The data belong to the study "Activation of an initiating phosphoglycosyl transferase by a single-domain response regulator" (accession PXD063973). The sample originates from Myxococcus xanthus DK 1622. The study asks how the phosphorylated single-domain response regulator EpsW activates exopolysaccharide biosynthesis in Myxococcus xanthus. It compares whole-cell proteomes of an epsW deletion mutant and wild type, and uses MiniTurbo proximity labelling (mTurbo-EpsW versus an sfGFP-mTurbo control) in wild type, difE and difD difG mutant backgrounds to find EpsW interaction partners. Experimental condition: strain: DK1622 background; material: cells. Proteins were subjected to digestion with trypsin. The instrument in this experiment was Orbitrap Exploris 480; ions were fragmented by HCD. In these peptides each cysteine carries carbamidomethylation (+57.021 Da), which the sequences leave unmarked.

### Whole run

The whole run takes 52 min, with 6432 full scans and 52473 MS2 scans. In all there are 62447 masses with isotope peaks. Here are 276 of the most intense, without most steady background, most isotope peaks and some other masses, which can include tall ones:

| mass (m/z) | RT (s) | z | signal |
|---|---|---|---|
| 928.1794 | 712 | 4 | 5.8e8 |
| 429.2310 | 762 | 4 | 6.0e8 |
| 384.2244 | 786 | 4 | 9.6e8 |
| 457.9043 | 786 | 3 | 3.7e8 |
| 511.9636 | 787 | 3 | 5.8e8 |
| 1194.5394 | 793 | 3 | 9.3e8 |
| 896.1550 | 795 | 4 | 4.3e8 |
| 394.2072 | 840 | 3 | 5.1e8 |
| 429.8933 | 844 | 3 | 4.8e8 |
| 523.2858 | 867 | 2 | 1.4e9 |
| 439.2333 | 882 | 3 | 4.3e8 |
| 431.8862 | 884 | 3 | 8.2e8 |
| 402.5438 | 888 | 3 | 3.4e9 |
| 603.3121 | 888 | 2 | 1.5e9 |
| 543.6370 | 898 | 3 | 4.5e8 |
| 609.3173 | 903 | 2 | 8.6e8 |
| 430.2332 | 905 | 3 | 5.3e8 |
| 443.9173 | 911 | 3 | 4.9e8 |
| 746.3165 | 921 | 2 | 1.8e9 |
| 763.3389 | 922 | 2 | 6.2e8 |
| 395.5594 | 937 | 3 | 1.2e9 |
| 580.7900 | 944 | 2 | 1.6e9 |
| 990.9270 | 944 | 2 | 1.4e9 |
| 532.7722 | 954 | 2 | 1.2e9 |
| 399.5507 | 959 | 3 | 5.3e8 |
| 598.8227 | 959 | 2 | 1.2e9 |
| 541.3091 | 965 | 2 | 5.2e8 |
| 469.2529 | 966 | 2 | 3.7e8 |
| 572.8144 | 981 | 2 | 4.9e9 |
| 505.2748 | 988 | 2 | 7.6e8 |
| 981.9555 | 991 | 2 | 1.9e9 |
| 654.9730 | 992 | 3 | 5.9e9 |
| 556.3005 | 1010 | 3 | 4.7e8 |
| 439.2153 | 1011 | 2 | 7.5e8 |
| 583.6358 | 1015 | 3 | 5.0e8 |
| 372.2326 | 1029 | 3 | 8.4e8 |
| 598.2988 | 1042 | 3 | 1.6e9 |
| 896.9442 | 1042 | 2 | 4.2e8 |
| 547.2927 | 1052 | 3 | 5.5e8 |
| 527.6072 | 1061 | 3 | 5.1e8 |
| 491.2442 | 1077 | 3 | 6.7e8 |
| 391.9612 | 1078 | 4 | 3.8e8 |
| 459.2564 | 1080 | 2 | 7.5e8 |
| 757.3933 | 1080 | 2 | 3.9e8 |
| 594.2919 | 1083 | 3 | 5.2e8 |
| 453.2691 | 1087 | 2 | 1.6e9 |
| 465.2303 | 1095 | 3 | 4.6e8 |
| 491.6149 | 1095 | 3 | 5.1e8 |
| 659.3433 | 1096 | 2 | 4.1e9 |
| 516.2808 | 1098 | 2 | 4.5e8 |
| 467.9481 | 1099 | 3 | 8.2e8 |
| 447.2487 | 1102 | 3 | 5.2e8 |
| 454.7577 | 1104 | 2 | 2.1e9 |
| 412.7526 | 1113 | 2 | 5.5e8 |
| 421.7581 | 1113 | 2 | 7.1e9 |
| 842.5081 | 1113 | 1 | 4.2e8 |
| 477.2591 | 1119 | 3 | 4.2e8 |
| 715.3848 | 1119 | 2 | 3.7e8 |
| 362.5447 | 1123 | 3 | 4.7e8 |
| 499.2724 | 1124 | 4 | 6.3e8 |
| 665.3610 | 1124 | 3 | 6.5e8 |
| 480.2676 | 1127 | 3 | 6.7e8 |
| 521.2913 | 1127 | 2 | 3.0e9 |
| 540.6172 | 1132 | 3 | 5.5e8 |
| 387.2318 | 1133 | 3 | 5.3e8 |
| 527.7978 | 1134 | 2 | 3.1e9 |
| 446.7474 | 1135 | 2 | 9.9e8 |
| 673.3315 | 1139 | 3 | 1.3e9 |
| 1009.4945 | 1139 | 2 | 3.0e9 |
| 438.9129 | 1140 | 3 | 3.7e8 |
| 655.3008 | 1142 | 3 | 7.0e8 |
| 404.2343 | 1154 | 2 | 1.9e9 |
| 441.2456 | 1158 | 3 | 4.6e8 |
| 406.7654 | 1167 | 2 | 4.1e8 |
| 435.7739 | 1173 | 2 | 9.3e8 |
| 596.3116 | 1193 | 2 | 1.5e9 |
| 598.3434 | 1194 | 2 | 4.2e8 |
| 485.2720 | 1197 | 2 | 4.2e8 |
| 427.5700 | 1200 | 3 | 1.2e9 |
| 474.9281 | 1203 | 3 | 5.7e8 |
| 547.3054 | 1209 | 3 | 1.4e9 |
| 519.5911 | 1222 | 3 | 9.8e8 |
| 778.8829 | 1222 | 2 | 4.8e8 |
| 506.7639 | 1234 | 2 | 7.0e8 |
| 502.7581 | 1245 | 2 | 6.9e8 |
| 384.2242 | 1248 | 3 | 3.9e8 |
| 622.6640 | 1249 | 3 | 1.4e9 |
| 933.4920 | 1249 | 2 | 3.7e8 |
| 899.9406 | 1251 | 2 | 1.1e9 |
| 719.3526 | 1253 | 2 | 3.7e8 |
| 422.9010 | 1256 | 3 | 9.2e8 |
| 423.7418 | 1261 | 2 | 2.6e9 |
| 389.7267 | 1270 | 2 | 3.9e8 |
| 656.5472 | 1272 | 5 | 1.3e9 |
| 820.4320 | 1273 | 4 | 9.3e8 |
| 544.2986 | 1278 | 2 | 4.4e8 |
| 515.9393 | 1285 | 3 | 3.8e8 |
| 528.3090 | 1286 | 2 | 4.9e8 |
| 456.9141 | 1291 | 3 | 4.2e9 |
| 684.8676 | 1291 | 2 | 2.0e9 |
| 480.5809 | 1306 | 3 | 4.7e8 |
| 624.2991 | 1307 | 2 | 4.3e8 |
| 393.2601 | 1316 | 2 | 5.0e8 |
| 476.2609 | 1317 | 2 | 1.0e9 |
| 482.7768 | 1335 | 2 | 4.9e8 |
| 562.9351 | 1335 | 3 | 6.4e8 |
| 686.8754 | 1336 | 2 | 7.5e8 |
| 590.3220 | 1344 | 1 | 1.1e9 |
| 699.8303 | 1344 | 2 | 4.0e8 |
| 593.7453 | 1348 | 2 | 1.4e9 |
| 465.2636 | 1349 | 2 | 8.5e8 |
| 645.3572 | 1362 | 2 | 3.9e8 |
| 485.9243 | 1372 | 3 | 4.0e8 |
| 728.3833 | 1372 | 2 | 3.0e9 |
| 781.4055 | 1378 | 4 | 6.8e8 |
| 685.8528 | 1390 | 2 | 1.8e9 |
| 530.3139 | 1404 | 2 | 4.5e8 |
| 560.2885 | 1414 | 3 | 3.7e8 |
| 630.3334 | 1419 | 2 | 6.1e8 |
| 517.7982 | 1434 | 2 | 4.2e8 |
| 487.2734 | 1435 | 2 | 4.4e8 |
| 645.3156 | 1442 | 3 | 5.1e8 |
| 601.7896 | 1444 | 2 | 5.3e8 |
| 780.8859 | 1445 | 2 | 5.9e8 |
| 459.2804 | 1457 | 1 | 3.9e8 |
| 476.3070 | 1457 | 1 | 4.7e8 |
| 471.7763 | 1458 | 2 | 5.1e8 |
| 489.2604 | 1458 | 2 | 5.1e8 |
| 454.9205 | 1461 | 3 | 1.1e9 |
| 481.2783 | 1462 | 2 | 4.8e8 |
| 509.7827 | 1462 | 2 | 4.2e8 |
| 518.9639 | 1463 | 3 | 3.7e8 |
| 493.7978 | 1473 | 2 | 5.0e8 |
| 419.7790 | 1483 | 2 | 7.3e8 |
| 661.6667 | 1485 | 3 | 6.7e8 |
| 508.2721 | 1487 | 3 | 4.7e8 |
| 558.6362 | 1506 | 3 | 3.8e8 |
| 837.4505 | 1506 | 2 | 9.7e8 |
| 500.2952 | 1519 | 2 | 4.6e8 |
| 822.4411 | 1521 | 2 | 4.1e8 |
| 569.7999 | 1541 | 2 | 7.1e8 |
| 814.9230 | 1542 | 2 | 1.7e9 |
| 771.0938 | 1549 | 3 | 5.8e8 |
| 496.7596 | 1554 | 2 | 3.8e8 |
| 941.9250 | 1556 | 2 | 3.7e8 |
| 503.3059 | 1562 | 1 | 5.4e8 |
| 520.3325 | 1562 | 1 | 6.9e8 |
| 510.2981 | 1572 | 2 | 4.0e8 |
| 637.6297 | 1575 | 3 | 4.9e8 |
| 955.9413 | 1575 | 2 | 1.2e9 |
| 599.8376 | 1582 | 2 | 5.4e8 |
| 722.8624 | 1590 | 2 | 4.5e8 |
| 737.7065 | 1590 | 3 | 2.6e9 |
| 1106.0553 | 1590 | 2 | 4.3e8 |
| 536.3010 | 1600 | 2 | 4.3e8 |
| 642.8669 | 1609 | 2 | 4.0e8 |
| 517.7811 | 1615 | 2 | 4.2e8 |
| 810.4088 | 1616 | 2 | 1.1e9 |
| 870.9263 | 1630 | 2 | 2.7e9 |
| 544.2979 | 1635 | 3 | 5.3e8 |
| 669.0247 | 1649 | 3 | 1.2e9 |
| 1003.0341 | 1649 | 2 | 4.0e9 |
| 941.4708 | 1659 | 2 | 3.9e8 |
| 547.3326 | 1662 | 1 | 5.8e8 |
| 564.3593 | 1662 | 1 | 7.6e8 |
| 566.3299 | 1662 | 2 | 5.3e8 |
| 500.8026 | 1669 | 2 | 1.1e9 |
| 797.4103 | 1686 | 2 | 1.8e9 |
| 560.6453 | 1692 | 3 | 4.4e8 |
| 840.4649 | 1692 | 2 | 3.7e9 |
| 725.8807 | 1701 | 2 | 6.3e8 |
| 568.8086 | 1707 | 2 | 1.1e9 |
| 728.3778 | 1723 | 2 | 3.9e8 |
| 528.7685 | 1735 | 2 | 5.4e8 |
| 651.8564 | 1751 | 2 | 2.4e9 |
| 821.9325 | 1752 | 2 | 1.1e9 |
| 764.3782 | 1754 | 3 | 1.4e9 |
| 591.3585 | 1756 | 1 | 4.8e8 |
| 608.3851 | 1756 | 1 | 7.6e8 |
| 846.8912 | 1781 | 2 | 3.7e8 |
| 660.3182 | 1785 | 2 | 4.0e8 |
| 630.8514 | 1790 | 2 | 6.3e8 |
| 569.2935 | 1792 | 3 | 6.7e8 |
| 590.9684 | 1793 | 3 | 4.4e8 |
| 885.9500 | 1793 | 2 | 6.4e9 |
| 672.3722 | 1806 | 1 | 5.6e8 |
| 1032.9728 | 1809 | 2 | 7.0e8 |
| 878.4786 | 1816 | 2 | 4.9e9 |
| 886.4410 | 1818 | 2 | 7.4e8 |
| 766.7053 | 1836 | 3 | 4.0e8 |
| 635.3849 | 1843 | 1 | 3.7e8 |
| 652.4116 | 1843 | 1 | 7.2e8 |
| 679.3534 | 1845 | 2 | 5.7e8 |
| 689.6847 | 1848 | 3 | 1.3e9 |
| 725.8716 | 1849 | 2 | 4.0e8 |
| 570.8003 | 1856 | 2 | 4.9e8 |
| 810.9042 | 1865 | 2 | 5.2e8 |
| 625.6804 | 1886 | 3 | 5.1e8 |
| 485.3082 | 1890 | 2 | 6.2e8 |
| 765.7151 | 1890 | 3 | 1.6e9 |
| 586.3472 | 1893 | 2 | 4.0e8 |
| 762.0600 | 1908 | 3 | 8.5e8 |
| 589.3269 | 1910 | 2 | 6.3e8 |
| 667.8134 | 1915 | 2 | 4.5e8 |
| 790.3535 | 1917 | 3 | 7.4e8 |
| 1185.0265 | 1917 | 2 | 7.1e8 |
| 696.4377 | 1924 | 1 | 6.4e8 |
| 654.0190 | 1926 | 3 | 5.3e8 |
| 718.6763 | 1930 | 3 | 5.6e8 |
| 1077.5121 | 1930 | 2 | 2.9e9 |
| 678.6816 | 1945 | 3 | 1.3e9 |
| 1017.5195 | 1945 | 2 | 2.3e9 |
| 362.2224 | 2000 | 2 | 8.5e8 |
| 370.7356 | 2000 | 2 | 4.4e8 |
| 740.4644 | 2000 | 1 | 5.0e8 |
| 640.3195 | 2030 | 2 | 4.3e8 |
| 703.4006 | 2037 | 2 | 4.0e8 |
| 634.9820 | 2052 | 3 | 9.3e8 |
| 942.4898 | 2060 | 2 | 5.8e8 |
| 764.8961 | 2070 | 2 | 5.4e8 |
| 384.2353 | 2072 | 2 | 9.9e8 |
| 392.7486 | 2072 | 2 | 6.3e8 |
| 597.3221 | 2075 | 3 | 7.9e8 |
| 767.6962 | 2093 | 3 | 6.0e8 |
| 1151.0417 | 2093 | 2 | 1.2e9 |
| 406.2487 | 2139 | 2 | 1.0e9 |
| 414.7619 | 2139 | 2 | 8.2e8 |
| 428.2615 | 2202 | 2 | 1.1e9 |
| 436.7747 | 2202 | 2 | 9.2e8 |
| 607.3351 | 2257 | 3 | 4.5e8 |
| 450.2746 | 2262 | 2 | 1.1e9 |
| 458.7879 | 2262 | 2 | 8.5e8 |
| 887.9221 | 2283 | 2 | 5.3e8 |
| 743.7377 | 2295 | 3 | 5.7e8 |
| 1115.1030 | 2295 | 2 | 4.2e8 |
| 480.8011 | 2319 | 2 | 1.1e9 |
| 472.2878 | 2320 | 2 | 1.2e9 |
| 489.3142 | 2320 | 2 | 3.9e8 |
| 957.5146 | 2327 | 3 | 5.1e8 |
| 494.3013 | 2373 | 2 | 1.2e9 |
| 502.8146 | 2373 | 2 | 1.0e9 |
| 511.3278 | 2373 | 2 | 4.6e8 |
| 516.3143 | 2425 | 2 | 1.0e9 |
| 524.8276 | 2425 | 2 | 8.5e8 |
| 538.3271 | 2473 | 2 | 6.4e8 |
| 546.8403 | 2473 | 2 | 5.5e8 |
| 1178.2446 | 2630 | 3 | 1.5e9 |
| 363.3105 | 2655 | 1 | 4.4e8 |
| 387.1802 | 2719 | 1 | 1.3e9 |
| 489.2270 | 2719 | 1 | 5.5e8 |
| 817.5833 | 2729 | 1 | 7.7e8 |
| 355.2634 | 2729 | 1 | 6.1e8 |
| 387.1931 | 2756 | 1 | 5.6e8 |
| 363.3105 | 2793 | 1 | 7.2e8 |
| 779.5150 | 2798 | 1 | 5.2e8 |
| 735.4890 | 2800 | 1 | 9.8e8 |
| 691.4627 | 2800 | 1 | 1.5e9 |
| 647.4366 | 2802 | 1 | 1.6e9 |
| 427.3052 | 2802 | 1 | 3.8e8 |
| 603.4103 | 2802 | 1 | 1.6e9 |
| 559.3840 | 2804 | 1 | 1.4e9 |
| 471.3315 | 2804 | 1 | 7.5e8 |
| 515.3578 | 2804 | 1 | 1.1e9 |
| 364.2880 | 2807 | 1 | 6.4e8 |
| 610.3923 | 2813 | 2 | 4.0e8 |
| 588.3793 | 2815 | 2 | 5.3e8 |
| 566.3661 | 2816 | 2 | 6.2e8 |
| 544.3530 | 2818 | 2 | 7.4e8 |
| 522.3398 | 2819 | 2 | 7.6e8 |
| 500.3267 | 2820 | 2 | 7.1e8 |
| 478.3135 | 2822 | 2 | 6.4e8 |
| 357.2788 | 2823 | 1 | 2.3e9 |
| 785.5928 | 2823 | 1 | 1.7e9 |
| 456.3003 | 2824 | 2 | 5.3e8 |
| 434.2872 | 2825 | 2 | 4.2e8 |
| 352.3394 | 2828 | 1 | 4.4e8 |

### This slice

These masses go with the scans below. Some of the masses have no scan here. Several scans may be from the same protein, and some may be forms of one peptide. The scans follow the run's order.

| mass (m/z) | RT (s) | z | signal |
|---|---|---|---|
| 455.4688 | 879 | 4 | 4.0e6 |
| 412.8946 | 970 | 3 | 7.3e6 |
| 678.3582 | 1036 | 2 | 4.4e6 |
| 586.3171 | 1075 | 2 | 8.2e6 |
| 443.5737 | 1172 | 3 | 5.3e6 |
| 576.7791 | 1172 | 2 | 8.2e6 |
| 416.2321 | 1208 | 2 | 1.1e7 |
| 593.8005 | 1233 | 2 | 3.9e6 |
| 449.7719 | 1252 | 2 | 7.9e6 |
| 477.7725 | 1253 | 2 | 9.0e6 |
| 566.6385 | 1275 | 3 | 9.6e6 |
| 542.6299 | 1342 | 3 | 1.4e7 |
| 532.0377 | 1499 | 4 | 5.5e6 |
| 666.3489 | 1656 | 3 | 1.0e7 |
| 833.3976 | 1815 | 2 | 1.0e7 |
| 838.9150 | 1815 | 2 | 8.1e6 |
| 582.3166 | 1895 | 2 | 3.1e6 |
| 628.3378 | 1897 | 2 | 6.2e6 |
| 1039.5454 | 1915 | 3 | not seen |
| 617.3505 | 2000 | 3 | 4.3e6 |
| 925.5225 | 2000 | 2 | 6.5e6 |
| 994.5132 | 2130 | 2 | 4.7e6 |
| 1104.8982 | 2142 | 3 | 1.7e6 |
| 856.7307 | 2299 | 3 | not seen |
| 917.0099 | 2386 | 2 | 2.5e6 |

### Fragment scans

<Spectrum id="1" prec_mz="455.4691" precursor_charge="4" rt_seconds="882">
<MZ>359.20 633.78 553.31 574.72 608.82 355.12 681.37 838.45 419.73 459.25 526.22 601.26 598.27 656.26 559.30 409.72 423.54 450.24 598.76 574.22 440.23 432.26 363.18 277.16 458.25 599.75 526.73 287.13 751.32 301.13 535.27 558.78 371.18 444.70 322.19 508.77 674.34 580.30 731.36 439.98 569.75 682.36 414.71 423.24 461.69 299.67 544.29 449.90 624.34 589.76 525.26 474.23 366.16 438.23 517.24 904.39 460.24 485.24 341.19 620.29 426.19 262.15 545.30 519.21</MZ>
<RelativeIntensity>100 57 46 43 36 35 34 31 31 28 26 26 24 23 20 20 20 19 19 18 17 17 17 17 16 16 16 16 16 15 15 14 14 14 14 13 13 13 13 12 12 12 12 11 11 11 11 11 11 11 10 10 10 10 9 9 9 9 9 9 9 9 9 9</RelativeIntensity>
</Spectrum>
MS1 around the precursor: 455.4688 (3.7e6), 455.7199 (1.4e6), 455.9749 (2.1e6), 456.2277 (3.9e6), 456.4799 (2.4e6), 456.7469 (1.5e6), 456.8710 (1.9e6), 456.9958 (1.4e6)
Leading candidate: CGHVFMATPHGAPPPSR
Match probability: 99%
Labelled peaks: 262.15 = y2; 359.20 = y3; 553.31 = y5; 277.16 = y5²⁺; 624.34 = y6; 681.37 = y7; 341.19 = y7²⁺; 409.72 = y8²⁺; 458.25 = y9²⁺; 508.77 = y10²⁺; 544.29 = y11²⁺; 355.12 = b3; 601.26 = b5; 301.13 = b5²⁺; 904.39 = b8; 569.75 = b10²⁺; 598.27 = b11²⁺; 633.78 = b12²⁺; 535.27 = y11-H2O²⁺; 674.34 = y13-H2O²⁺; 363.18 = int. PHGA

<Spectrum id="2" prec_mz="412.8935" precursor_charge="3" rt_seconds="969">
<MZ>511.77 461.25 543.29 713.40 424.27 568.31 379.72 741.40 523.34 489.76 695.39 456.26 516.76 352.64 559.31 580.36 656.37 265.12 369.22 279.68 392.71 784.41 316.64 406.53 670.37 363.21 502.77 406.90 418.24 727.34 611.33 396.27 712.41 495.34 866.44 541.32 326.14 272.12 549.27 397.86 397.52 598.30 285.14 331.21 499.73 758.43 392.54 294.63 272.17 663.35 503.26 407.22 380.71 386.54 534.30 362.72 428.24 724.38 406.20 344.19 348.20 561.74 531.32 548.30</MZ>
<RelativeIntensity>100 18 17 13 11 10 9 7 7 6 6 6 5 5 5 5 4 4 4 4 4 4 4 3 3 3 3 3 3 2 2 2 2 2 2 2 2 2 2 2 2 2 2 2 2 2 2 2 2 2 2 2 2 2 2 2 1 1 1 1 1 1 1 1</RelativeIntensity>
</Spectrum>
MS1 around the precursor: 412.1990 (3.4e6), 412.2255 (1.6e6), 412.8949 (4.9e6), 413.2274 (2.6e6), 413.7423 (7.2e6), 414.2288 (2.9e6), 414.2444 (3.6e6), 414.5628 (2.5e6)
Leading candidate: TLTYAELNRR
Match probability: 99%
Labelled peaks: 279.68 = y4²⁺; 344.19 = y5²⁺; 758.43 = y6; 379.72 = y6²⁺; 461.25 = y7²⁺; 511.77 = y8²⁺; 568.31 = y9²⁺; 428.24 = y3-NH3; 541.32 = y4-NH3; 670.37 = y5-NH3; 741.40 = y6-NH3; 502.77 = y8-H2O²⁺; 503.26 = y8-NH3²⁺; 559.31 = y9-H2O²⁺; 407.22 = parent-NH3³⁺; 265.12 = int. TY
Probably mixed in: LGLSSPPR [z=2] - 272.17 = y2; 369.22 = y3; 456.26 = y4; 543.29 = y5; 656.37 = y6; 713.40 = y7

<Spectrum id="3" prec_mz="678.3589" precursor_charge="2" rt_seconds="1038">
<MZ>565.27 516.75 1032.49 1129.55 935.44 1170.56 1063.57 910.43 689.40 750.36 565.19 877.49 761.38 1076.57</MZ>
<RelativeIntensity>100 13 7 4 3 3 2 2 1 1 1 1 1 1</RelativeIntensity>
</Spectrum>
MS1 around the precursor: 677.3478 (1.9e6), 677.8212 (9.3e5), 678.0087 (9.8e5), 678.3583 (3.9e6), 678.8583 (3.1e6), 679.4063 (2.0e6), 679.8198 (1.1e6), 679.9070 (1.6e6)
Leading candidate: LLPPGGASVQCTR
Match probability: 90%
Labelled peaks: 750.36 = y6; 935.44 = y9; 1032.49 = y10; 516.75 = y10²⁺; 1129.55 = y11; 565.27 = y11²⁺

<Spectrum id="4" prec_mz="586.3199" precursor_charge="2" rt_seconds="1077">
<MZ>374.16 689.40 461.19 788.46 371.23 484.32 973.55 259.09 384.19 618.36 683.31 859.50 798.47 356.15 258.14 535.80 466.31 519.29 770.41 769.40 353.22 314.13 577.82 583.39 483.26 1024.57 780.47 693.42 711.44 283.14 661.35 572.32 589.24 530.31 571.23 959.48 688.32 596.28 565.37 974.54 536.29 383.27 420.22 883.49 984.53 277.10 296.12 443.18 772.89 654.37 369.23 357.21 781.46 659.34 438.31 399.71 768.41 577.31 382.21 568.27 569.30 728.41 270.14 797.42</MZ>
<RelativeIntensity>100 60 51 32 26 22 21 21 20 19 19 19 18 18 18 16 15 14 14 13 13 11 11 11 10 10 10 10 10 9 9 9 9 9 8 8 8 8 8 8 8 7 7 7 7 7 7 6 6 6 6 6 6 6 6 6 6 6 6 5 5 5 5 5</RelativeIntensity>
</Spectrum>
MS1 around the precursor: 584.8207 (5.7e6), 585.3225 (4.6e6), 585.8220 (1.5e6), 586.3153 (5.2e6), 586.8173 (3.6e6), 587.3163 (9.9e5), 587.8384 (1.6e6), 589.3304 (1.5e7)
Leading candidate: TPNAVAVVSGTR
Match probability: 90%
Labelled peaks: 420.22 = y4; 519.29 = y5; 618.36 = y6; 689.40 = y7; 788.46 = y8; 859.50 = y9; 973.55 = y10; 535.80 = y11²⁺; 384.19 = b4; 483.26 = b5; 296.12 = b3-NH3; 577.82 = parent-NH3²⁺; 283.14 = int. PNA; 357.21 = int. AVVS; 382.21 = int. PNAV

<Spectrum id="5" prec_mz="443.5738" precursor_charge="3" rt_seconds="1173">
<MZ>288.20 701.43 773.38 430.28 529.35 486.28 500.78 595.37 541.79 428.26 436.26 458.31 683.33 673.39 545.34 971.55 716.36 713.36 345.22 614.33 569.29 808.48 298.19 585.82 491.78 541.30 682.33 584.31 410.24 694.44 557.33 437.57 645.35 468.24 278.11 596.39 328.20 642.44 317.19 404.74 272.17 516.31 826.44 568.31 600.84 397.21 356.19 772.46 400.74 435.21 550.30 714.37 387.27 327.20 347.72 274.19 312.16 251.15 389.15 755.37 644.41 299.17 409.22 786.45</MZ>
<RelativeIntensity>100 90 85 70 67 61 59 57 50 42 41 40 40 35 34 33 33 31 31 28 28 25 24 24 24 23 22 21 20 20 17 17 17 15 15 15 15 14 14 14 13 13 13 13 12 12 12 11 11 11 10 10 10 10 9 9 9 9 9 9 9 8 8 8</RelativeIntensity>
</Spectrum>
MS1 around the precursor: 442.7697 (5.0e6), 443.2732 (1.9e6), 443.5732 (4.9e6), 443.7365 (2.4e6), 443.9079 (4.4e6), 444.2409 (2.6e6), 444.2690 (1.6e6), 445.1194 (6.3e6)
Leading candidate: GTAQYNVHLGLR
Match probability: 99%
Labelled peaks: 288.20 = y2; 345.22 = y3; 458.31 = y4; 595.37 = y5; 298.19 = y5²⁺; 694.44 = y6; 347.72 = y6²⁺; 808.48 = y7; 404.74 = y7²⁺; 971.55 = y8; 486.28 = y8²⁺; 550.30 = y9²⁺; 585.82 = y10²⁺; 328.20 = y3-NH3; 541.79 = y9-NH3²⁺; 569.29 = b11-NH3²⁺; 437.57 = parent-H2O³⁺

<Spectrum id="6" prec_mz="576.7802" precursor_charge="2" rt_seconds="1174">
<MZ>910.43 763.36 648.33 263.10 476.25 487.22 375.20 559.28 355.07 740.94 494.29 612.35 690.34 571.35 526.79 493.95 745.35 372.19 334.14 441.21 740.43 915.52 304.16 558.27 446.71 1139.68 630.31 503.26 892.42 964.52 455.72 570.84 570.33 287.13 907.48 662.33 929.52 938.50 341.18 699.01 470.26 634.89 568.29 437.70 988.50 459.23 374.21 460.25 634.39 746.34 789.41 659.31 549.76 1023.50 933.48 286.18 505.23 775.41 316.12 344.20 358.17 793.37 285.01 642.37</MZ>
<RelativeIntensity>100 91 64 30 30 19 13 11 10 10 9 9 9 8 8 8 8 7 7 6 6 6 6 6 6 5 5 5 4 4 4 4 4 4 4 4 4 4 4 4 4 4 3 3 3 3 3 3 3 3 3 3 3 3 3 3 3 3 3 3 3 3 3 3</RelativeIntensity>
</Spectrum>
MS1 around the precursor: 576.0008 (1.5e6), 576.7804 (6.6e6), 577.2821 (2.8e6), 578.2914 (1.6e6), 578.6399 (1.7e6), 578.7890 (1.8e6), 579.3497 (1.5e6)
Leading candidate: ELFDATTAER
Match probability: 99%
Labelled peaks: 304.16 = y2; 375.20 = y3; 476.25 = y4; 648.33 = y6; 763.36 = y7; 910.43 = y8; 455.72 = y8²⁺; 1023.50 = y9; 505.23 = b4; 287.13 = y2-NH3; 358.17 = y3-NH3; 559.28 = y5-H2O; 745.35 = y7-H2O; 892.42 = y8-H2O; 446.71 = y8-H2O²⁺; 503.26 = y9-H2O²⁺; 372.19 = b3-H2O; 487.22 = b4-H2O; 659.31 = b6-H2O; 263.10 = int. FD; 334.14 = int. FDA

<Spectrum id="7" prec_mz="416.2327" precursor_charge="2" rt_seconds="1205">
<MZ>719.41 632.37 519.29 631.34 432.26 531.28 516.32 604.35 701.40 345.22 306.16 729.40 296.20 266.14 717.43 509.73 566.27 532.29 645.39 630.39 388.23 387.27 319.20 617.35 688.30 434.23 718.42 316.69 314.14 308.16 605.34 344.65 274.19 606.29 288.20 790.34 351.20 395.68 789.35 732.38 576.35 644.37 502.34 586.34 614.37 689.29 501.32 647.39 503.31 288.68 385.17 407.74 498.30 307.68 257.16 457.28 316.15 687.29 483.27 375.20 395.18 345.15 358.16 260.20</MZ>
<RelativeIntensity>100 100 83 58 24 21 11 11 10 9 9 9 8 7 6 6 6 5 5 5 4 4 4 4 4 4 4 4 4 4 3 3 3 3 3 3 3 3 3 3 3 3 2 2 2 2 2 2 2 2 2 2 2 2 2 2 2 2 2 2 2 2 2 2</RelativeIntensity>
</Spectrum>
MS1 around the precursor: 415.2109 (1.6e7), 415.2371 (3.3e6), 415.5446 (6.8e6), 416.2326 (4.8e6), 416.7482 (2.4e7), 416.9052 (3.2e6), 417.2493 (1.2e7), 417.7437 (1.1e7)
Leading candidate: SLDELVR
Match probability: 85%
Also possible: SLDEIVR (5%)
Leucine and isoleucine cannot be told apart here.
Labelled peaks for the leading candidate: 274.19 = y2; 387.27 = y3; 516.32 = y4; 631.34 = y5; 316.15 = b3; 257.16 = y2-NH3; 498.30 = y4-H2O
Probably mixed in: LSLSSGLR [z=2] - 288.20 = y2; 345.22 = y3; 432.26 = y4; 519.29 = y5; 632.37 = y6; 719.41 = y7

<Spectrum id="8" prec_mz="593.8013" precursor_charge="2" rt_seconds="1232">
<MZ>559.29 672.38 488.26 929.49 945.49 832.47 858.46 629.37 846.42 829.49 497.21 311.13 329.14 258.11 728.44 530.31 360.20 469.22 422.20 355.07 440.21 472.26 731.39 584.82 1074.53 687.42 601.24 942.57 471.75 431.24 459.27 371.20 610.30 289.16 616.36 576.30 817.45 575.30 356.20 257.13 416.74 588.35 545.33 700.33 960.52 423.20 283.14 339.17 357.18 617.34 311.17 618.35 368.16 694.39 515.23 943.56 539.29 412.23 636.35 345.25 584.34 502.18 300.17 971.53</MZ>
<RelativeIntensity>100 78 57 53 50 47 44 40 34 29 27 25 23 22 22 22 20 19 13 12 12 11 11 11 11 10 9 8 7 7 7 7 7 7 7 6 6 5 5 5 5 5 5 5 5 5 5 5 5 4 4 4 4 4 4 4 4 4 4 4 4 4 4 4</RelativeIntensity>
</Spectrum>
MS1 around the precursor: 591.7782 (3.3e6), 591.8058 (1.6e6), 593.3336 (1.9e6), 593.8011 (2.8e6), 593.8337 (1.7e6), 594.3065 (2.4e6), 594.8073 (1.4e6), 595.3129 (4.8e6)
Leading candidate: EQAWLAGAAGGR
Match probability: 99%
Labelled peaks: 289.16 = y3; 360.20 = y4; 431.24 = y5; 488.26 = y6; 559.29 = y7; 672.38 = y8; 858.46 = y9; 929.49 = y10; 258.11 = b2; 329.14 = b3; 515.23 = b4; 311.13 = b3-H2O; 497.21 = b4-H2O; 610.30 = b5-H2O; 257.13 = int. GAAG; 300.17 = int. WL
Probably mixed in: LEVDDAAEVVK [z=2] - 616.36 = y6; 731.39 = y7; 846.42 = y8; 945.49 = y9; 1074.53 = y10

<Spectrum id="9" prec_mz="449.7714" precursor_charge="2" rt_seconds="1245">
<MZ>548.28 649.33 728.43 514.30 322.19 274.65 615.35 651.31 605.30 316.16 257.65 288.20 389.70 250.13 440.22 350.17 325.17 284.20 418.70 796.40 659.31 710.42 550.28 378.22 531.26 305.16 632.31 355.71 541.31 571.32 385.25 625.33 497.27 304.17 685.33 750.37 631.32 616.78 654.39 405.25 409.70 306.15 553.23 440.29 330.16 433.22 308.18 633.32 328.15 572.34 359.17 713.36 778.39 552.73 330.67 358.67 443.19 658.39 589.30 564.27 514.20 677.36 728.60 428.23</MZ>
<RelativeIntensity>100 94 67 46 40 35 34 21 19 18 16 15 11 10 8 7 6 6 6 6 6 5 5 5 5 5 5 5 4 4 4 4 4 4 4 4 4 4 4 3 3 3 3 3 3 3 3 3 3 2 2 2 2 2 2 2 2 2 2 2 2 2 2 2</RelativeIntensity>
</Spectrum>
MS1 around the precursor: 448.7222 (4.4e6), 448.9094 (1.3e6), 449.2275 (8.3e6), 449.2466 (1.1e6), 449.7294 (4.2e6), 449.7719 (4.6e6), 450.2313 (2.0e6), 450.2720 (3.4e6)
Leading candidate: AVLTPELR
Match probability: 98%
Labelled peaks: 288.20 = y2; 514.30 = y4; 257.65 = y4²⁺; 615.35 = y5; 308.18 = y5²⁺; 728.43 = y6; 284.20 = b3; 385.25 = b4; 497.27 = y4-NH3; 710.42 = y6-H2O; 355.71 = y6-H2O²⁺; 405.25 = y7-H2O²⁺; 328.15 = int. TPE

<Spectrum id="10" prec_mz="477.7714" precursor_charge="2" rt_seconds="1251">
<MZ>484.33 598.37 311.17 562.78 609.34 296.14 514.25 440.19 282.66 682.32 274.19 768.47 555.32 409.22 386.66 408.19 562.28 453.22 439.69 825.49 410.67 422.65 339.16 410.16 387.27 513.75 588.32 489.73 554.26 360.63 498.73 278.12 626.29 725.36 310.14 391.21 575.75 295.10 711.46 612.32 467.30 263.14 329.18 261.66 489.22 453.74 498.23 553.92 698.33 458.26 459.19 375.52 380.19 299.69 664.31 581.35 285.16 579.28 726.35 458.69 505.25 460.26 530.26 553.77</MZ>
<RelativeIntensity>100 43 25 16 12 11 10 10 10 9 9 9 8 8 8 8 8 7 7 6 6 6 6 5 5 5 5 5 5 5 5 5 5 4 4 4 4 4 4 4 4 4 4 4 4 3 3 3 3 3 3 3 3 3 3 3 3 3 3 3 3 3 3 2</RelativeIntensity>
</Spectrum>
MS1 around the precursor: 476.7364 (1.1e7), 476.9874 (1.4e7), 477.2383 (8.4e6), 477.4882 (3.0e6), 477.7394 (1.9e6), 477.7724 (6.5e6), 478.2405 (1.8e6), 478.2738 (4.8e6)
Leading candidate: EGGLNPLVR
Match probability: 99%
Labelled peaks: 274.19 = y2; 387.27 = y3; 484.33 = y4; 598.37 = y5; 299.69 = y5²⁺; 768.47 = y7; 825.49 = y8; 467.30 = y4-NH3; 581.35 = y5-NH3; 285.16 = int. GLN

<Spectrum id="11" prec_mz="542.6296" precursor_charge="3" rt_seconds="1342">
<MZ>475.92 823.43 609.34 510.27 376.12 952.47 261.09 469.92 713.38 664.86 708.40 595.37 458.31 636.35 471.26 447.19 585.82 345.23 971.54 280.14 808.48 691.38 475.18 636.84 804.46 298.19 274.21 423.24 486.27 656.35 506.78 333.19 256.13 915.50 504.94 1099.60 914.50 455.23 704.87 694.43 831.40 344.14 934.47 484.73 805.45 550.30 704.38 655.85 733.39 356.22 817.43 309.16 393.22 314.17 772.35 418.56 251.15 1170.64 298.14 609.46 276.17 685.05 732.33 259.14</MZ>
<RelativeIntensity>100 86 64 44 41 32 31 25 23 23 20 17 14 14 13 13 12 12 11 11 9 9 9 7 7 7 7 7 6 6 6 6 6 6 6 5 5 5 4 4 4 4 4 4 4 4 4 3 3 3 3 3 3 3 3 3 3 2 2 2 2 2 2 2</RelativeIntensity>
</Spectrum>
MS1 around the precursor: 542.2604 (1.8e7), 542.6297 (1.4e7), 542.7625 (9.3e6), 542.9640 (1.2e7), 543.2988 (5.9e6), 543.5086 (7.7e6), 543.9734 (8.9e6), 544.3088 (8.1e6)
Compared with scan 5, the neutral mass is about 297.17 Da heavier. Shared peaks include scan 5's y5, y5²⁺, y6, y7, y8, y8²⁺, y9²⁺ and y10²⁺.
Leading candidate: LSPGTAQYNVHLGLR
Match probability: 99%
Labelled peaks: 345.23 = y3; 458.31 = y4; 595.37 = y5; 298.19 = y5²⁺; 694.43 = y6; 808.48 = y7; 971.54 = y8; 486.27 = y8²⁺; 1099.60 = y9; 550.30 = y9²⁺; 1170.64 = y10; 585.82 = y10²⁺; 636.35 = y11²⁺; 664.86 = y12²⁺; 713.38 = y13²⁺; 475.92 = y13³⁺; 504.94 = y14³⁺; 655.85 = y12-H2O²⁺; 656.35 = y12-NH3²⁺; 704.38 = y13-H2O²⁺; 704.87 = y13-NH3²⁺; 256.13 = int. PGT; 455.23 = int. PGTAQ

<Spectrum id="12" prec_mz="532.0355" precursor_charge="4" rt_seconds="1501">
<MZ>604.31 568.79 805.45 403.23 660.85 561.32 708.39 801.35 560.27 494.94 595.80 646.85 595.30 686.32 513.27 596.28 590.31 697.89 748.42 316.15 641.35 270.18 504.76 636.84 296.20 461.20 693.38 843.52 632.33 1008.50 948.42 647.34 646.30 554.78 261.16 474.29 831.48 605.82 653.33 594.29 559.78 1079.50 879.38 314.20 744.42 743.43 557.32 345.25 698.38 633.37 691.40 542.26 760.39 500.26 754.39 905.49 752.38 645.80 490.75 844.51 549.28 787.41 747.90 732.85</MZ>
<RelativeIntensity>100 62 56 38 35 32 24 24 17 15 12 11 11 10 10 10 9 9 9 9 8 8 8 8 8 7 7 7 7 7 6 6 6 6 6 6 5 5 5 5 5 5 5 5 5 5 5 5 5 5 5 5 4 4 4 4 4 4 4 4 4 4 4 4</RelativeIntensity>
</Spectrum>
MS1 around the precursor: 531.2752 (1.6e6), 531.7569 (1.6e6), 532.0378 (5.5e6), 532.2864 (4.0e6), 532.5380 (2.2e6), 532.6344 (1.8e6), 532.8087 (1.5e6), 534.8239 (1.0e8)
Leading candidate: KTVLDAQDHQALPFSEVVK
Match probability: 90%
Labelled peaks: 345.25 = y3; 474.29 = y4; 561.32 = y5; 708.39 = y6; 805.45 = y7; 403.23 = y7²⁺; 1008.50 = b9; 504.76 = b9²⁺; 568.79 = b10²⁺; 604.31 = b11²⁺; 660.85 = b12²⁺; 594.29 = b16³⁺; 559.78 = b10-H2O²⁺; 560.27 = b10-NH3²⁺; 595.30 = b11-H2O²⁺; 595.80 = b11-NH3²⁺; 316.15 = int. SEV; 461.20 = int. PFSE

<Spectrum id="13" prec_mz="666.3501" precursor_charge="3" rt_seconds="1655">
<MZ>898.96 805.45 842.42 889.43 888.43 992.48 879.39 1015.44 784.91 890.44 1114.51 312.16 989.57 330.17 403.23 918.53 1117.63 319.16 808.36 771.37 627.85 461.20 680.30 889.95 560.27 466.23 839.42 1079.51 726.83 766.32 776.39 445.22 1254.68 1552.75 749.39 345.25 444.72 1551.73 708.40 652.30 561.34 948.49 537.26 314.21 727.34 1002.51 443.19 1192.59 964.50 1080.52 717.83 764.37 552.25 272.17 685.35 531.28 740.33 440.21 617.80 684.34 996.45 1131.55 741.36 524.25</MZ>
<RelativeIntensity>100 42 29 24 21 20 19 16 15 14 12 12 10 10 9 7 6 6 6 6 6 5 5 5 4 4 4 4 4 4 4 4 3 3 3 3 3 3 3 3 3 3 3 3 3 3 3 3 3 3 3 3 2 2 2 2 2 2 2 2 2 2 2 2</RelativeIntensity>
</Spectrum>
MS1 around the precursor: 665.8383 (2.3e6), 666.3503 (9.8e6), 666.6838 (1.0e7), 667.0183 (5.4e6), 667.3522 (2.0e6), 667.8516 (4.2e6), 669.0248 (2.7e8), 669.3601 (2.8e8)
Relative to scan 12, the neutral mass is about 128.08 Da lighter. The peaks in common include scan 12's y3, y5, y6, y7 and y7²⁺.
Leading candidate: TVLDAQDHQALPFSEVVK
Match probability: 99%
Labelled peaks: 345.25 = y3; 561.34 = y5; 708.40 = y6; 805.45 = y7; 403.23 = y7²⁺; 918.53 = y8; 989.57 = y9; 1117.63 = y10; 1254.68 = y11; 627.85 = y11²⁺; 685.35 = y12²⁺; 749.39 = y13²⁺; 784.91 = y14²⁺; 842.42 = y15²⁺; 898.96 = y16²⁺; 948.49 = y17²⁺; 314.21 = b3; 1079.51 = b10; 1192.59 = b11; 776.39 = y14-NH3²⁺; 889.95 = y16-H2O²⁺; 890.44 = y16-NH3²⁺; 461.20 = int. PFSE; 560.27 = int. PFSEV

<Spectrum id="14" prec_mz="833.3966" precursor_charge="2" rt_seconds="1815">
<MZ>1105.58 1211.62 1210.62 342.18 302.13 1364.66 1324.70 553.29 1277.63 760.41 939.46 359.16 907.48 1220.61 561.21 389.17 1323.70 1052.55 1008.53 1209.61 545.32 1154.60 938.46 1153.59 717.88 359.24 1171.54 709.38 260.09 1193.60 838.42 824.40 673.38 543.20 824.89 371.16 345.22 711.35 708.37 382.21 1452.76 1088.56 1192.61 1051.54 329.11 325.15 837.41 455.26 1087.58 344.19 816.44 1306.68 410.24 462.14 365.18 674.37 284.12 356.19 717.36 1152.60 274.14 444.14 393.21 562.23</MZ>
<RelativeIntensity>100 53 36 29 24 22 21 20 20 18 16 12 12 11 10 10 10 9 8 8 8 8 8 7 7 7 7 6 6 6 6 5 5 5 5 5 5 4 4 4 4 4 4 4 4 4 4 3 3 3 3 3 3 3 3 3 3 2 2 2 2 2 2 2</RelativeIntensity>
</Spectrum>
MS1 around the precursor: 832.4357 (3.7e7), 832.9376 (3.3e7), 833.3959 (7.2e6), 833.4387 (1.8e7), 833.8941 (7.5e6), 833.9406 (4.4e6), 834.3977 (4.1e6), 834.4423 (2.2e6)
Leading candidate: SDVSGDPTFSQWLAR
Match probability: 99%
Labelled peaks: 359.24 = y3; 545.32 = y4; 673.38 = y5; 760.41 = y6; 907.48 = y7; 1008.53 = y8; 1105.58 = y9; 553.29 = y9²⁺; 1220.61 = y10; 1277.63 = y11; 1364.66 = y12; 302.13 = b3; 389.17 = b4; 561.21 = b6; 284.12 = b3-H2O; 371.16 = b4-H2O; 543.20 = b6-H2O; 274.14 = a3; 824.89 = parent-NH3²⁺; 260.09 = int. SGD; 359.16 = int. DVSG
Probably mixed in: VNQIGTLTETFDAVR [z=2] - 342.18 = b3; 345.22 = y3; 455.26 = b4; 708.37 = y6; 837.41 = y7; 938.46 = y8; 1051.54 = y9; 1152.60 = y10; 1209.61 = y11

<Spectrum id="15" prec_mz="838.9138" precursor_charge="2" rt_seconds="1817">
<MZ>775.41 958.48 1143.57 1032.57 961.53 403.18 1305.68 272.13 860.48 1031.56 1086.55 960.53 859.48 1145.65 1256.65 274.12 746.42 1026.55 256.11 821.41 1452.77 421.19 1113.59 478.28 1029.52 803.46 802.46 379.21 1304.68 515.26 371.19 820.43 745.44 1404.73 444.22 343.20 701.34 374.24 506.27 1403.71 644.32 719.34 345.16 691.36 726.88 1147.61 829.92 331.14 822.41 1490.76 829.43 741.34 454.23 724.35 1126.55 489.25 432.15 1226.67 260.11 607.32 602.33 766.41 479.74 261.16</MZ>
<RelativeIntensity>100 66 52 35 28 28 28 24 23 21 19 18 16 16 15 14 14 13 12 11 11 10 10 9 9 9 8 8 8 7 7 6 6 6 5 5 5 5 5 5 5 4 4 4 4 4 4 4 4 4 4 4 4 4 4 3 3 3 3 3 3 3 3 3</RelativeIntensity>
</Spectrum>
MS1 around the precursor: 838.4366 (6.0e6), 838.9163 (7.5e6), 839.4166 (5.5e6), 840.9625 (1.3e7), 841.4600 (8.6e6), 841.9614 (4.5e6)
Leading candidate: WSFLGGAPDGSVEGVAK
Match probability: 99%
Labelled peaks: 374.24 = y4; 958.48 = y10; 479.74 = y10²⁺; 1029.52 = y11; 515.26 = y11²⁺; 1086.55 = y12; 1143.57 = y13; 1256.65 = y14; 1403.71 = y15; 1490.76 = y16; 274.12 = b2; 421.19 = b3; 719.34 = b7; 1126.55 = y13-NH3; 256.11 = b2-H2O; 403.18 = b3-H2O; 701.34 = b7-H2O; 691.36 = a7; 829.92 = parent-H2O²⁺

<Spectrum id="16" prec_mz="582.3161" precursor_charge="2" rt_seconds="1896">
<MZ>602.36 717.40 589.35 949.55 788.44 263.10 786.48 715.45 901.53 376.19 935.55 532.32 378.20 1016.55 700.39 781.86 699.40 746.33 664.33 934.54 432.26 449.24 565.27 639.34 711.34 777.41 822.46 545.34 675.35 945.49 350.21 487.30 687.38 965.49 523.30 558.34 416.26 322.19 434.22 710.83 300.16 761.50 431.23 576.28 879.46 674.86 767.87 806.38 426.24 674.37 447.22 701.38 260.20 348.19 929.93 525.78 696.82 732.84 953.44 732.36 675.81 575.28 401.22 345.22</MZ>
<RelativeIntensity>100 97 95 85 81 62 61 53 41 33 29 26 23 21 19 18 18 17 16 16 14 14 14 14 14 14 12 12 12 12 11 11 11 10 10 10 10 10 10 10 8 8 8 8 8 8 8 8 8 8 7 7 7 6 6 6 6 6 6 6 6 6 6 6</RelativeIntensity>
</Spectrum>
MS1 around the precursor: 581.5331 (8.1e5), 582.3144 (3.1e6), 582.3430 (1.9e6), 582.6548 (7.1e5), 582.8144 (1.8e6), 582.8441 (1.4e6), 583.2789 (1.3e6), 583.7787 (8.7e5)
Leading candidate: FDLAQGPLFR
Match probability: 99%
Labelled peaks: 322.19 = y2; 532.32 = y4; 589.35 = y5; 717.40 = y6; 788.44 = y7; 901.53 = y8; 1016.55 = y9; 263.10 = b2; 376.19 = b3; 447.22 = b4; 575.28 = b5; 348.19 = a3; 300.16 = int. DLA

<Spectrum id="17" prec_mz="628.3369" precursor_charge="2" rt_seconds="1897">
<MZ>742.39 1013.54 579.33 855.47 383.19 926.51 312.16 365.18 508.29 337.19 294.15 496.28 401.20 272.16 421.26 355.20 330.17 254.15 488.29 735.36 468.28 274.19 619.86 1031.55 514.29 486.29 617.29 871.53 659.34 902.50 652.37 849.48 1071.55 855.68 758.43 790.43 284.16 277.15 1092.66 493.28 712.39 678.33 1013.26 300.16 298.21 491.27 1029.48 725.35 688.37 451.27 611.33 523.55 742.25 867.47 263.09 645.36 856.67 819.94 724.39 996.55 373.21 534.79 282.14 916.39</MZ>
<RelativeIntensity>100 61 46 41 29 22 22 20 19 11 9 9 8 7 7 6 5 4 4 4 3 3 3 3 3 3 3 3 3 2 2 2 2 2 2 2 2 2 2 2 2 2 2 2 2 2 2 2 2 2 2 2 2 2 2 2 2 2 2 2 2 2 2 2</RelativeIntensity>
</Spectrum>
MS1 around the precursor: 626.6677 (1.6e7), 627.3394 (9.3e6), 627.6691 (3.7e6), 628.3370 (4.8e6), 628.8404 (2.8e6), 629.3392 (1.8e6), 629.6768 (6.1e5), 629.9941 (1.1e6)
Leading candidate: ELSALYASFVR
Match probability: 99%
Labelled peaks: 274.19 = y2; 421.26 = y3; 508.29 = y4; 579.33 = y5; 742.39 = y6; 855.47 = y7; 926.51 = y8; 1013.54 = y9; 330.17 = b3; 401.20 = b4; 514.29 = b5; 312.16 = b3-H2O; 383.19 = b4-H2O; 496.28 = b5-H2O; 659.34 = b6-H2O; 486.29 = a5; 254.15 = int. LSA-H2O; 272.16 = int. LSA; 277.15 = int. LY

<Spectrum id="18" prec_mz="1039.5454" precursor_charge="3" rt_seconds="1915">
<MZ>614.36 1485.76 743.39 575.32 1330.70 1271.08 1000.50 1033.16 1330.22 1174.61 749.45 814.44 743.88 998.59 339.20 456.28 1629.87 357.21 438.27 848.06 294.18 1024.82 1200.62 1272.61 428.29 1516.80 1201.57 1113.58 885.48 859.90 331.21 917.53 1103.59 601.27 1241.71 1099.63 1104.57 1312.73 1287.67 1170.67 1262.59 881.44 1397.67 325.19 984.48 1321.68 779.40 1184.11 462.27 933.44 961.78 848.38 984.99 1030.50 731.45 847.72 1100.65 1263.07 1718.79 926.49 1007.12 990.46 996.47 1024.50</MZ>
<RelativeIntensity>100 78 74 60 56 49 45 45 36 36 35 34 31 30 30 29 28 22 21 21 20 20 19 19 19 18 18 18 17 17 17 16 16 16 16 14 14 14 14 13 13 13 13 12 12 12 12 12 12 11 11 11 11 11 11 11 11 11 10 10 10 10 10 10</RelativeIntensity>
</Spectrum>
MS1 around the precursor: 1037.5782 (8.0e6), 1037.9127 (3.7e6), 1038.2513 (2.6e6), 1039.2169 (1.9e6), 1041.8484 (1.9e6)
Leading candidate: IVGSVPPVPAPASLSGEAPTSSLDAAEPSVGVR as its M+2 isotope
Match probability: 90%
Labelled peaks: 331.21 = y3; 614.36 = y6; 743.39 = y7; 814.44 = y8; 885.48 = y9; 1000.50 = y10; 1113.58 = y11; 1200.62 = y12; 1287.67 = y13; 1485.76 = y15; 357.21 = b4; 456.28 = b5; 749.45 = b8; 917.53 = b10; 1629.87 = b18; 1321.68 = y28-NH3²⁺; 339.20 = b4-H2O; 438.27 = b5-H2O; 731.45 = b8-H2O; 428.29 = a5; 294.18 = int. VPP; 462.27 = int. PPVPA

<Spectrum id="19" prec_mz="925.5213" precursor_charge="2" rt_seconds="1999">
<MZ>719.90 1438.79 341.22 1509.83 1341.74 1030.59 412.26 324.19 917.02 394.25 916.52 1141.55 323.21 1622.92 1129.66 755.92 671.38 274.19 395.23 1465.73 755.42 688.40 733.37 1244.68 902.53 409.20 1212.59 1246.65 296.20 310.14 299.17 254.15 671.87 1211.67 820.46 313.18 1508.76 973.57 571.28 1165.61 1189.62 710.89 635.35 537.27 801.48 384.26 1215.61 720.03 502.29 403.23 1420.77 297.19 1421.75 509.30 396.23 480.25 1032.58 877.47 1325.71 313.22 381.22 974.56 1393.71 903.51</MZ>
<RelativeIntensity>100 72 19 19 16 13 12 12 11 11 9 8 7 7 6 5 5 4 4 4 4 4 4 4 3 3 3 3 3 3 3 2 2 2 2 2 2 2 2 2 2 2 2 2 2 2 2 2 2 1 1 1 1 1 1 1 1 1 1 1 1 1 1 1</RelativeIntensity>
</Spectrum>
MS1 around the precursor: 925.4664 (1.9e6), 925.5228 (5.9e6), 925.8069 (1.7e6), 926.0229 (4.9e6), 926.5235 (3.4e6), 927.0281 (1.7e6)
Leading candidate: QVIAPPDVGATLSVVEVR
Match probability: 99%
Labelled peaks: 274.19 = y2; 403.23 = y3; 502.29 = y4; 688.40 = y6; 801.48 = y7; 902.53 = y8; 973.57 = y9; 1030.59 = y10; 1129.66 = y11; 1244.68 = y12; 1341.74 = y13; 671.38 = y13²⁺; 1438.79 = y14; 719.90 = y14²⁺; 1509.83 = y15; 755.42 = y15²⁺; 1622.92 = y16; 341.22 = b3; 412.26 = b4; 509.30 = b5; 820.46 = b8; 1420.77 = y14-H2O; 1421.75 = y14-NH3; 710.89 = y14-H2O²⁺; 323.21 = b3-H2O; 324.19 = b3-NH3; 394.25 = b4-H2O; 395.23 = b4-NH3; 313.22 = a3; 384.26 = a4; 916.52 = parent-H2O²⁺; 917.02 = parent-NH3²⁺; 310.14 = int. PPD; 537.27 = int. PPDVGA; 755.92 = y15²⁺+i

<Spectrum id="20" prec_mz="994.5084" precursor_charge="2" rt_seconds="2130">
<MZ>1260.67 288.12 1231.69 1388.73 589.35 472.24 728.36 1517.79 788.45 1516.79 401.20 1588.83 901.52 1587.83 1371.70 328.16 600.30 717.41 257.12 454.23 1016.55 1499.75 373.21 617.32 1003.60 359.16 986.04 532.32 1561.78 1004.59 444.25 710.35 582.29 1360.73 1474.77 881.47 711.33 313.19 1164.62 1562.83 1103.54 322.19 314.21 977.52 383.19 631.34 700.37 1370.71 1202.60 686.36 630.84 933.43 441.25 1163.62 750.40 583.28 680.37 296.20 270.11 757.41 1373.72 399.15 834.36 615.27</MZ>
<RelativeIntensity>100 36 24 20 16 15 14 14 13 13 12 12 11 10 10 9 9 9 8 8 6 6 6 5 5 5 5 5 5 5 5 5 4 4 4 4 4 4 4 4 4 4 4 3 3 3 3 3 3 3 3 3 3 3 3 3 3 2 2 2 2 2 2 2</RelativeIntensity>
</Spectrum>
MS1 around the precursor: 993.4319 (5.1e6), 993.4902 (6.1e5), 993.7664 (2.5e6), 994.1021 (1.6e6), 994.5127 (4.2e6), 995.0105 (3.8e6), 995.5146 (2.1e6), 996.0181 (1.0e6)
Relative to scan 16, this peptide measures about 824.38 Da heavier. Shared peaks include scan 16's y2, y4, y5, y6, y7, y8 and y9.
Leading candidate: SEALAQQPFDLAQGPLFR
Match probability: 90%
Labelled peaks: 322.19 = y2; 532.32 = y4; 589.35 = y5; 717.41 = y6; 788.45 = y7; 901.52 = y8; 1016.55 = y9; 1163.62 = y10; 1260.67 = y11; 630.84 = y11²⁺; 1388.73 = y12; 1516.79 = y13; 1587.83 = y14; 288.12 = b3; 401.20 = b4; 472.24 = b5; 600.30 = b6; 728.36 = b7; 700.37 = y6-NH3; 1370.71 = y12-H2O; 1371.70 = y12-NH3; 686.36 = y12-NH3²⁺; 1499.75 = y13-NH3; 270.11 = b3-H2O; 383.19 = b4-H2O; 454.23 = b5-H2O; 582.29 = b6-H2O; 583.28 = b6-NH3; 710.35 = b7-H2O; 711.33 = b7-NH3; 373.21 = a4; 257.12 = int. QQ; 313.19 = int. LAQ; 328.16 = int. AQQ; 441.25 = int. LAQQ; 631.34 = y11²⁺+i; 1517.79 = y13+i; 1588.83 = y14+i

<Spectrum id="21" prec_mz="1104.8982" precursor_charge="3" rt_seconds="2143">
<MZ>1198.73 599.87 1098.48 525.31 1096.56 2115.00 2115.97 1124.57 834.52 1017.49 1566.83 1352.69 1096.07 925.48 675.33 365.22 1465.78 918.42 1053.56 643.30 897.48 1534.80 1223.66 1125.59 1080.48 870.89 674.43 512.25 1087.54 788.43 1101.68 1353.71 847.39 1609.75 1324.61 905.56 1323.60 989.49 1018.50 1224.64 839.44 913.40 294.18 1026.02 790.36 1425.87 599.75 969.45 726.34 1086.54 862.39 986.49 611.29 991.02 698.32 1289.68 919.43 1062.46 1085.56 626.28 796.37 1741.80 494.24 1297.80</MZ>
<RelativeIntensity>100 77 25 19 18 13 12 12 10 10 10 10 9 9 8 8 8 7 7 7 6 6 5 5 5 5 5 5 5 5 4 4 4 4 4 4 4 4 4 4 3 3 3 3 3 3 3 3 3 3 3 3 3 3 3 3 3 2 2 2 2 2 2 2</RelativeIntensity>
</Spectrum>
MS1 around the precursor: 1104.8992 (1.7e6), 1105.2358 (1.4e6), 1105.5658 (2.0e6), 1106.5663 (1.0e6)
Leading candidate: GPAADAGASSQGGAPGAGTQMFGAVPPVAPVIPPVGR
Match probability: 90%
Labelled peaks: 525.31 = y5; 834.52 = y8; 905.56 = y9; 1101.68 = y11; 1198.73 = y12; 599.87 = y12²⁺; 1297.80 = y13; 1425.87 = y15; 611.29 = b8; 698.32 = b9; 913.40 = b11; 1098.48 = b14; 1323.60 = b17; 1609.75 = b20; 1080.48 = b14-H2O; 294.18 = int. VPP; 365.22 = int. AVPP; 512.25 = int. PGAGTQ; 1324.61 = b17+i

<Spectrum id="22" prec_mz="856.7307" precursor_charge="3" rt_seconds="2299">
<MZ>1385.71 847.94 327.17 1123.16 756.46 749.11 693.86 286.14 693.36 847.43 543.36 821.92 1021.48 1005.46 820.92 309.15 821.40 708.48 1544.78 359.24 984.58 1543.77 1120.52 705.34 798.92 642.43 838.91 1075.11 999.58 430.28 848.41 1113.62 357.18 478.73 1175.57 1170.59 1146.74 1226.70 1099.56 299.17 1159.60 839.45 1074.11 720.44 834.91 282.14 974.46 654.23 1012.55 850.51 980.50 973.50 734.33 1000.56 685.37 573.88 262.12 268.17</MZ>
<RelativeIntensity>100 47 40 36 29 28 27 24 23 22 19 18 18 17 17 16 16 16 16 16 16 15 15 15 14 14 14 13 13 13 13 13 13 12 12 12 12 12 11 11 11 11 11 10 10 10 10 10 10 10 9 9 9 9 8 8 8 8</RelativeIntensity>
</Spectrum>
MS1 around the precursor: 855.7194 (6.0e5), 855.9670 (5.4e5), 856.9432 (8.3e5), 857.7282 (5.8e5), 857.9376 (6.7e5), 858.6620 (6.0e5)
Leading candidate: none found
Several fragments fit a peptide of similar m/z: APGTPEFYEFITLAR [z=2] - 327.17 = b4; 359.24 = y3; 720.44 = y6; 1012.55 = y8; 1385.71 = y11

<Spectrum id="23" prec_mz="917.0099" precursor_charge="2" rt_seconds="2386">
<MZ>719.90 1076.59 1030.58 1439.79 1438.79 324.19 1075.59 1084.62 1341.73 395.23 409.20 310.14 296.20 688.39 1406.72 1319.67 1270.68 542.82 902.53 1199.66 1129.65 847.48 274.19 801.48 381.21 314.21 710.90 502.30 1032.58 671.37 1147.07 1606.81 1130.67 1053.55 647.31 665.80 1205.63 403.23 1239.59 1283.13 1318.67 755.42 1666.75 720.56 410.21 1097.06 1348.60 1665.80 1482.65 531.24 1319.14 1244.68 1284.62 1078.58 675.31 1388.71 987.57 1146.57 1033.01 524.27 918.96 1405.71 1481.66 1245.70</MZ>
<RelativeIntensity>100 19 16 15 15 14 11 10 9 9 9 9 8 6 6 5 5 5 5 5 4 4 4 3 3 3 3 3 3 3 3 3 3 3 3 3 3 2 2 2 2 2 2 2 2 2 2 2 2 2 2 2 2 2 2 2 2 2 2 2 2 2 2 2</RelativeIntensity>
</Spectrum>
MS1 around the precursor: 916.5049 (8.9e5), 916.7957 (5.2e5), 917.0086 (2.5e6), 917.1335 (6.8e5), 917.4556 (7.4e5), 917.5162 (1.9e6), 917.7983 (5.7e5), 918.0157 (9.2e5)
Against scan 19, the neutral mass is about 17.02 Da lighter. The peaks in common include scan 19's y10, y11, y12, y13, y13²⁺, y14, y14²⁺ and y15²⁺. Moved by the same mass: that scan's b3 to 324.19, b4 to 395.23.
Leading candidate: (-17.03)-QVIAPPDVGATLSVVEVR
Match probability: 99%
Labelled peaks: 274.19 = y2; 403.23 = y3; 502.30 = y4; 688.39 = y6; 801.48 = y7; 902.53 = y8; 1030.58 = y10; 1129.65 = y11; 1244.68 = y12; 1341.73 = y13; 671.37 = y13²⁺; 1438.79 = y14; 719.90 = y14²⁺; 755.42 = y15²⁺; 324.19 = b3; 395.23 = b4; 710.90 = y14-H2O²⁺; 296.20 = a3; 310.14 = int. PPD; 409.20 = int. PPDV; 1439.79 = y14+i
Probably mixed in: LLSLSNEPMPLLETFK [z=2] - 314.21 = b3; 524.27 = y4; 1075.59 = y9; 1318.67 = y11; 1405.71 = y12

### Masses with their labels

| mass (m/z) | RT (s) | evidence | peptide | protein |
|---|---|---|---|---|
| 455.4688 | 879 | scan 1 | CGHVFMATPHGAPPPSR | Zinc finger/thioredoxin putative domain-containing protein (Q1D6Q8) |
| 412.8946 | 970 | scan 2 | TLTYAELNRR | Non-ribosomal peptide synthase MxaA (Q1D3T0) |
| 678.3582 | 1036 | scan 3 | LLPPGGASVQCTR | Zinc finger/thioredoxin putative domain-containing protein (Q1D6Q8) |
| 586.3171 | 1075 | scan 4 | TPNAVAVVSGTR | Non-ribosomal peptide synthase MxaA (Q1D3T0) |
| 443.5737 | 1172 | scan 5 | GTAQYNVHLGLR | Non-ribosomal peptide synthase MxaA (Q1D3T0) |
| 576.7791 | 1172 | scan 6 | ELFDATTAER | Non-ribosomal peptide synthase MxaA (Q1D3T0) |
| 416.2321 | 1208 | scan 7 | SLDELVR | Non-ribosomal peptide synthase MxaA (Q1D3T0) |
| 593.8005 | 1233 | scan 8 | EQAWLAGAAGGR | Non-ribosomal peptide synthase MxaA (Q1D3T0) |
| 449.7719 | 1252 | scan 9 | AVLTPELR | Non-ribosomal peptide synthase MxaA (Q1D3T0) |
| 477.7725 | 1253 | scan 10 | EGGLNPLVR | Non-ribosomal peptide synthase MxaA (Q1D3T0) |
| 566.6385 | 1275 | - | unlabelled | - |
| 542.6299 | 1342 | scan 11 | LSPGTAQYNVHLGLR | Non-ribosomal peptide synthase MxaA (Q1D3T0) |
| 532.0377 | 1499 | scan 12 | KTVLDAQDHQALPFSEVVK | Non-ribosomal peptide synthase MxaA (Q1D3T0) |
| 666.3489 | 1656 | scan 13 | TVLDAQDHQALPFSEVVK | Non-ribosomal peptide synthase MxaA (Q1D3T0) |
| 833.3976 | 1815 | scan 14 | SDVSGDPTFSQWLAR | Non-ribosomal peptide synthase MxaA (Q1D3T0) |
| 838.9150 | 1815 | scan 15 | WSFLGGAPDGSVEGVAK | Non-ribosomal peptide synthase MxaA (Q1D3T0) |
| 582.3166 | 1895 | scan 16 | FDLAQGPLFR | Non-ribosomal peptide synthase MxaA (Q1D3T0) |
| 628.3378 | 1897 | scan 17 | ELSALYASFVR | Non-ribosomal peptide synthase MxaA (Q1D3T0) |
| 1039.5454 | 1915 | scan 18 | IVGSVPPVPAPASLSGEAPTSSLDAAEPSVGVR as its M+2 isotope | Zinc finger/thioredoxin putative domain-containing protein (Q1D6Q8) |
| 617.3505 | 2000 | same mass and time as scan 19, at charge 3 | QVIAPPDVGATLSVVEVR | Non-ribosomal peptide synthase MxaA (Q1D3T0) |
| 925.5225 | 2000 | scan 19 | QVIAPPDVGATLSVVEVR | Non-ribosomal peptide synthase MxaA (Q1D3T0) |
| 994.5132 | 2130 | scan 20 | SEALAQQPFDLAQGPLFR | Non-ribosomal peptide synthase MxaA (Q1D3T0) |
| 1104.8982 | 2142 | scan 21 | GPAADAGASSQGGAPGAGTQMFGAVPPVAPVIPPVGR | Zinc finger/thioredoxin putative domain-containing protein (Q1D6Q8) |
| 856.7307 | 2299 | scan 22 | unlabelled | - |
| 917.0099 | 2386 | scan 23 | (-17.03)-QVIAPPDVGATLSVVEVR | Non-ribosomal peptide synthase MxaA (Q1D3T0) |

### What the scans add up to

- Scans 1, 3, 18 and 21: 4 peptides of Zinc finger/thioredoxin putative domain-containing protein (MXAN_3468, Q1D6Q8). These scans cover residues 18-47, 212-248 and 365-397 of its 777 residues.
- Scans 2, 4, 5, 6, 7, 8, 9, 10, 11, 12, 13, 14, 15, 16, 17, 19, 20 and 23: 17 peptides of Non-ribosomal peptide synthase MxaA (MXAN_4525, Q1D3T0). These scans cover residues 31-38, 90-104, 117-123, 141-158, 173-190, 223-233, 253-264, 370-384, 387-405, 412-420, 440-456, 479-488 and 549-570 of its 1515 residues.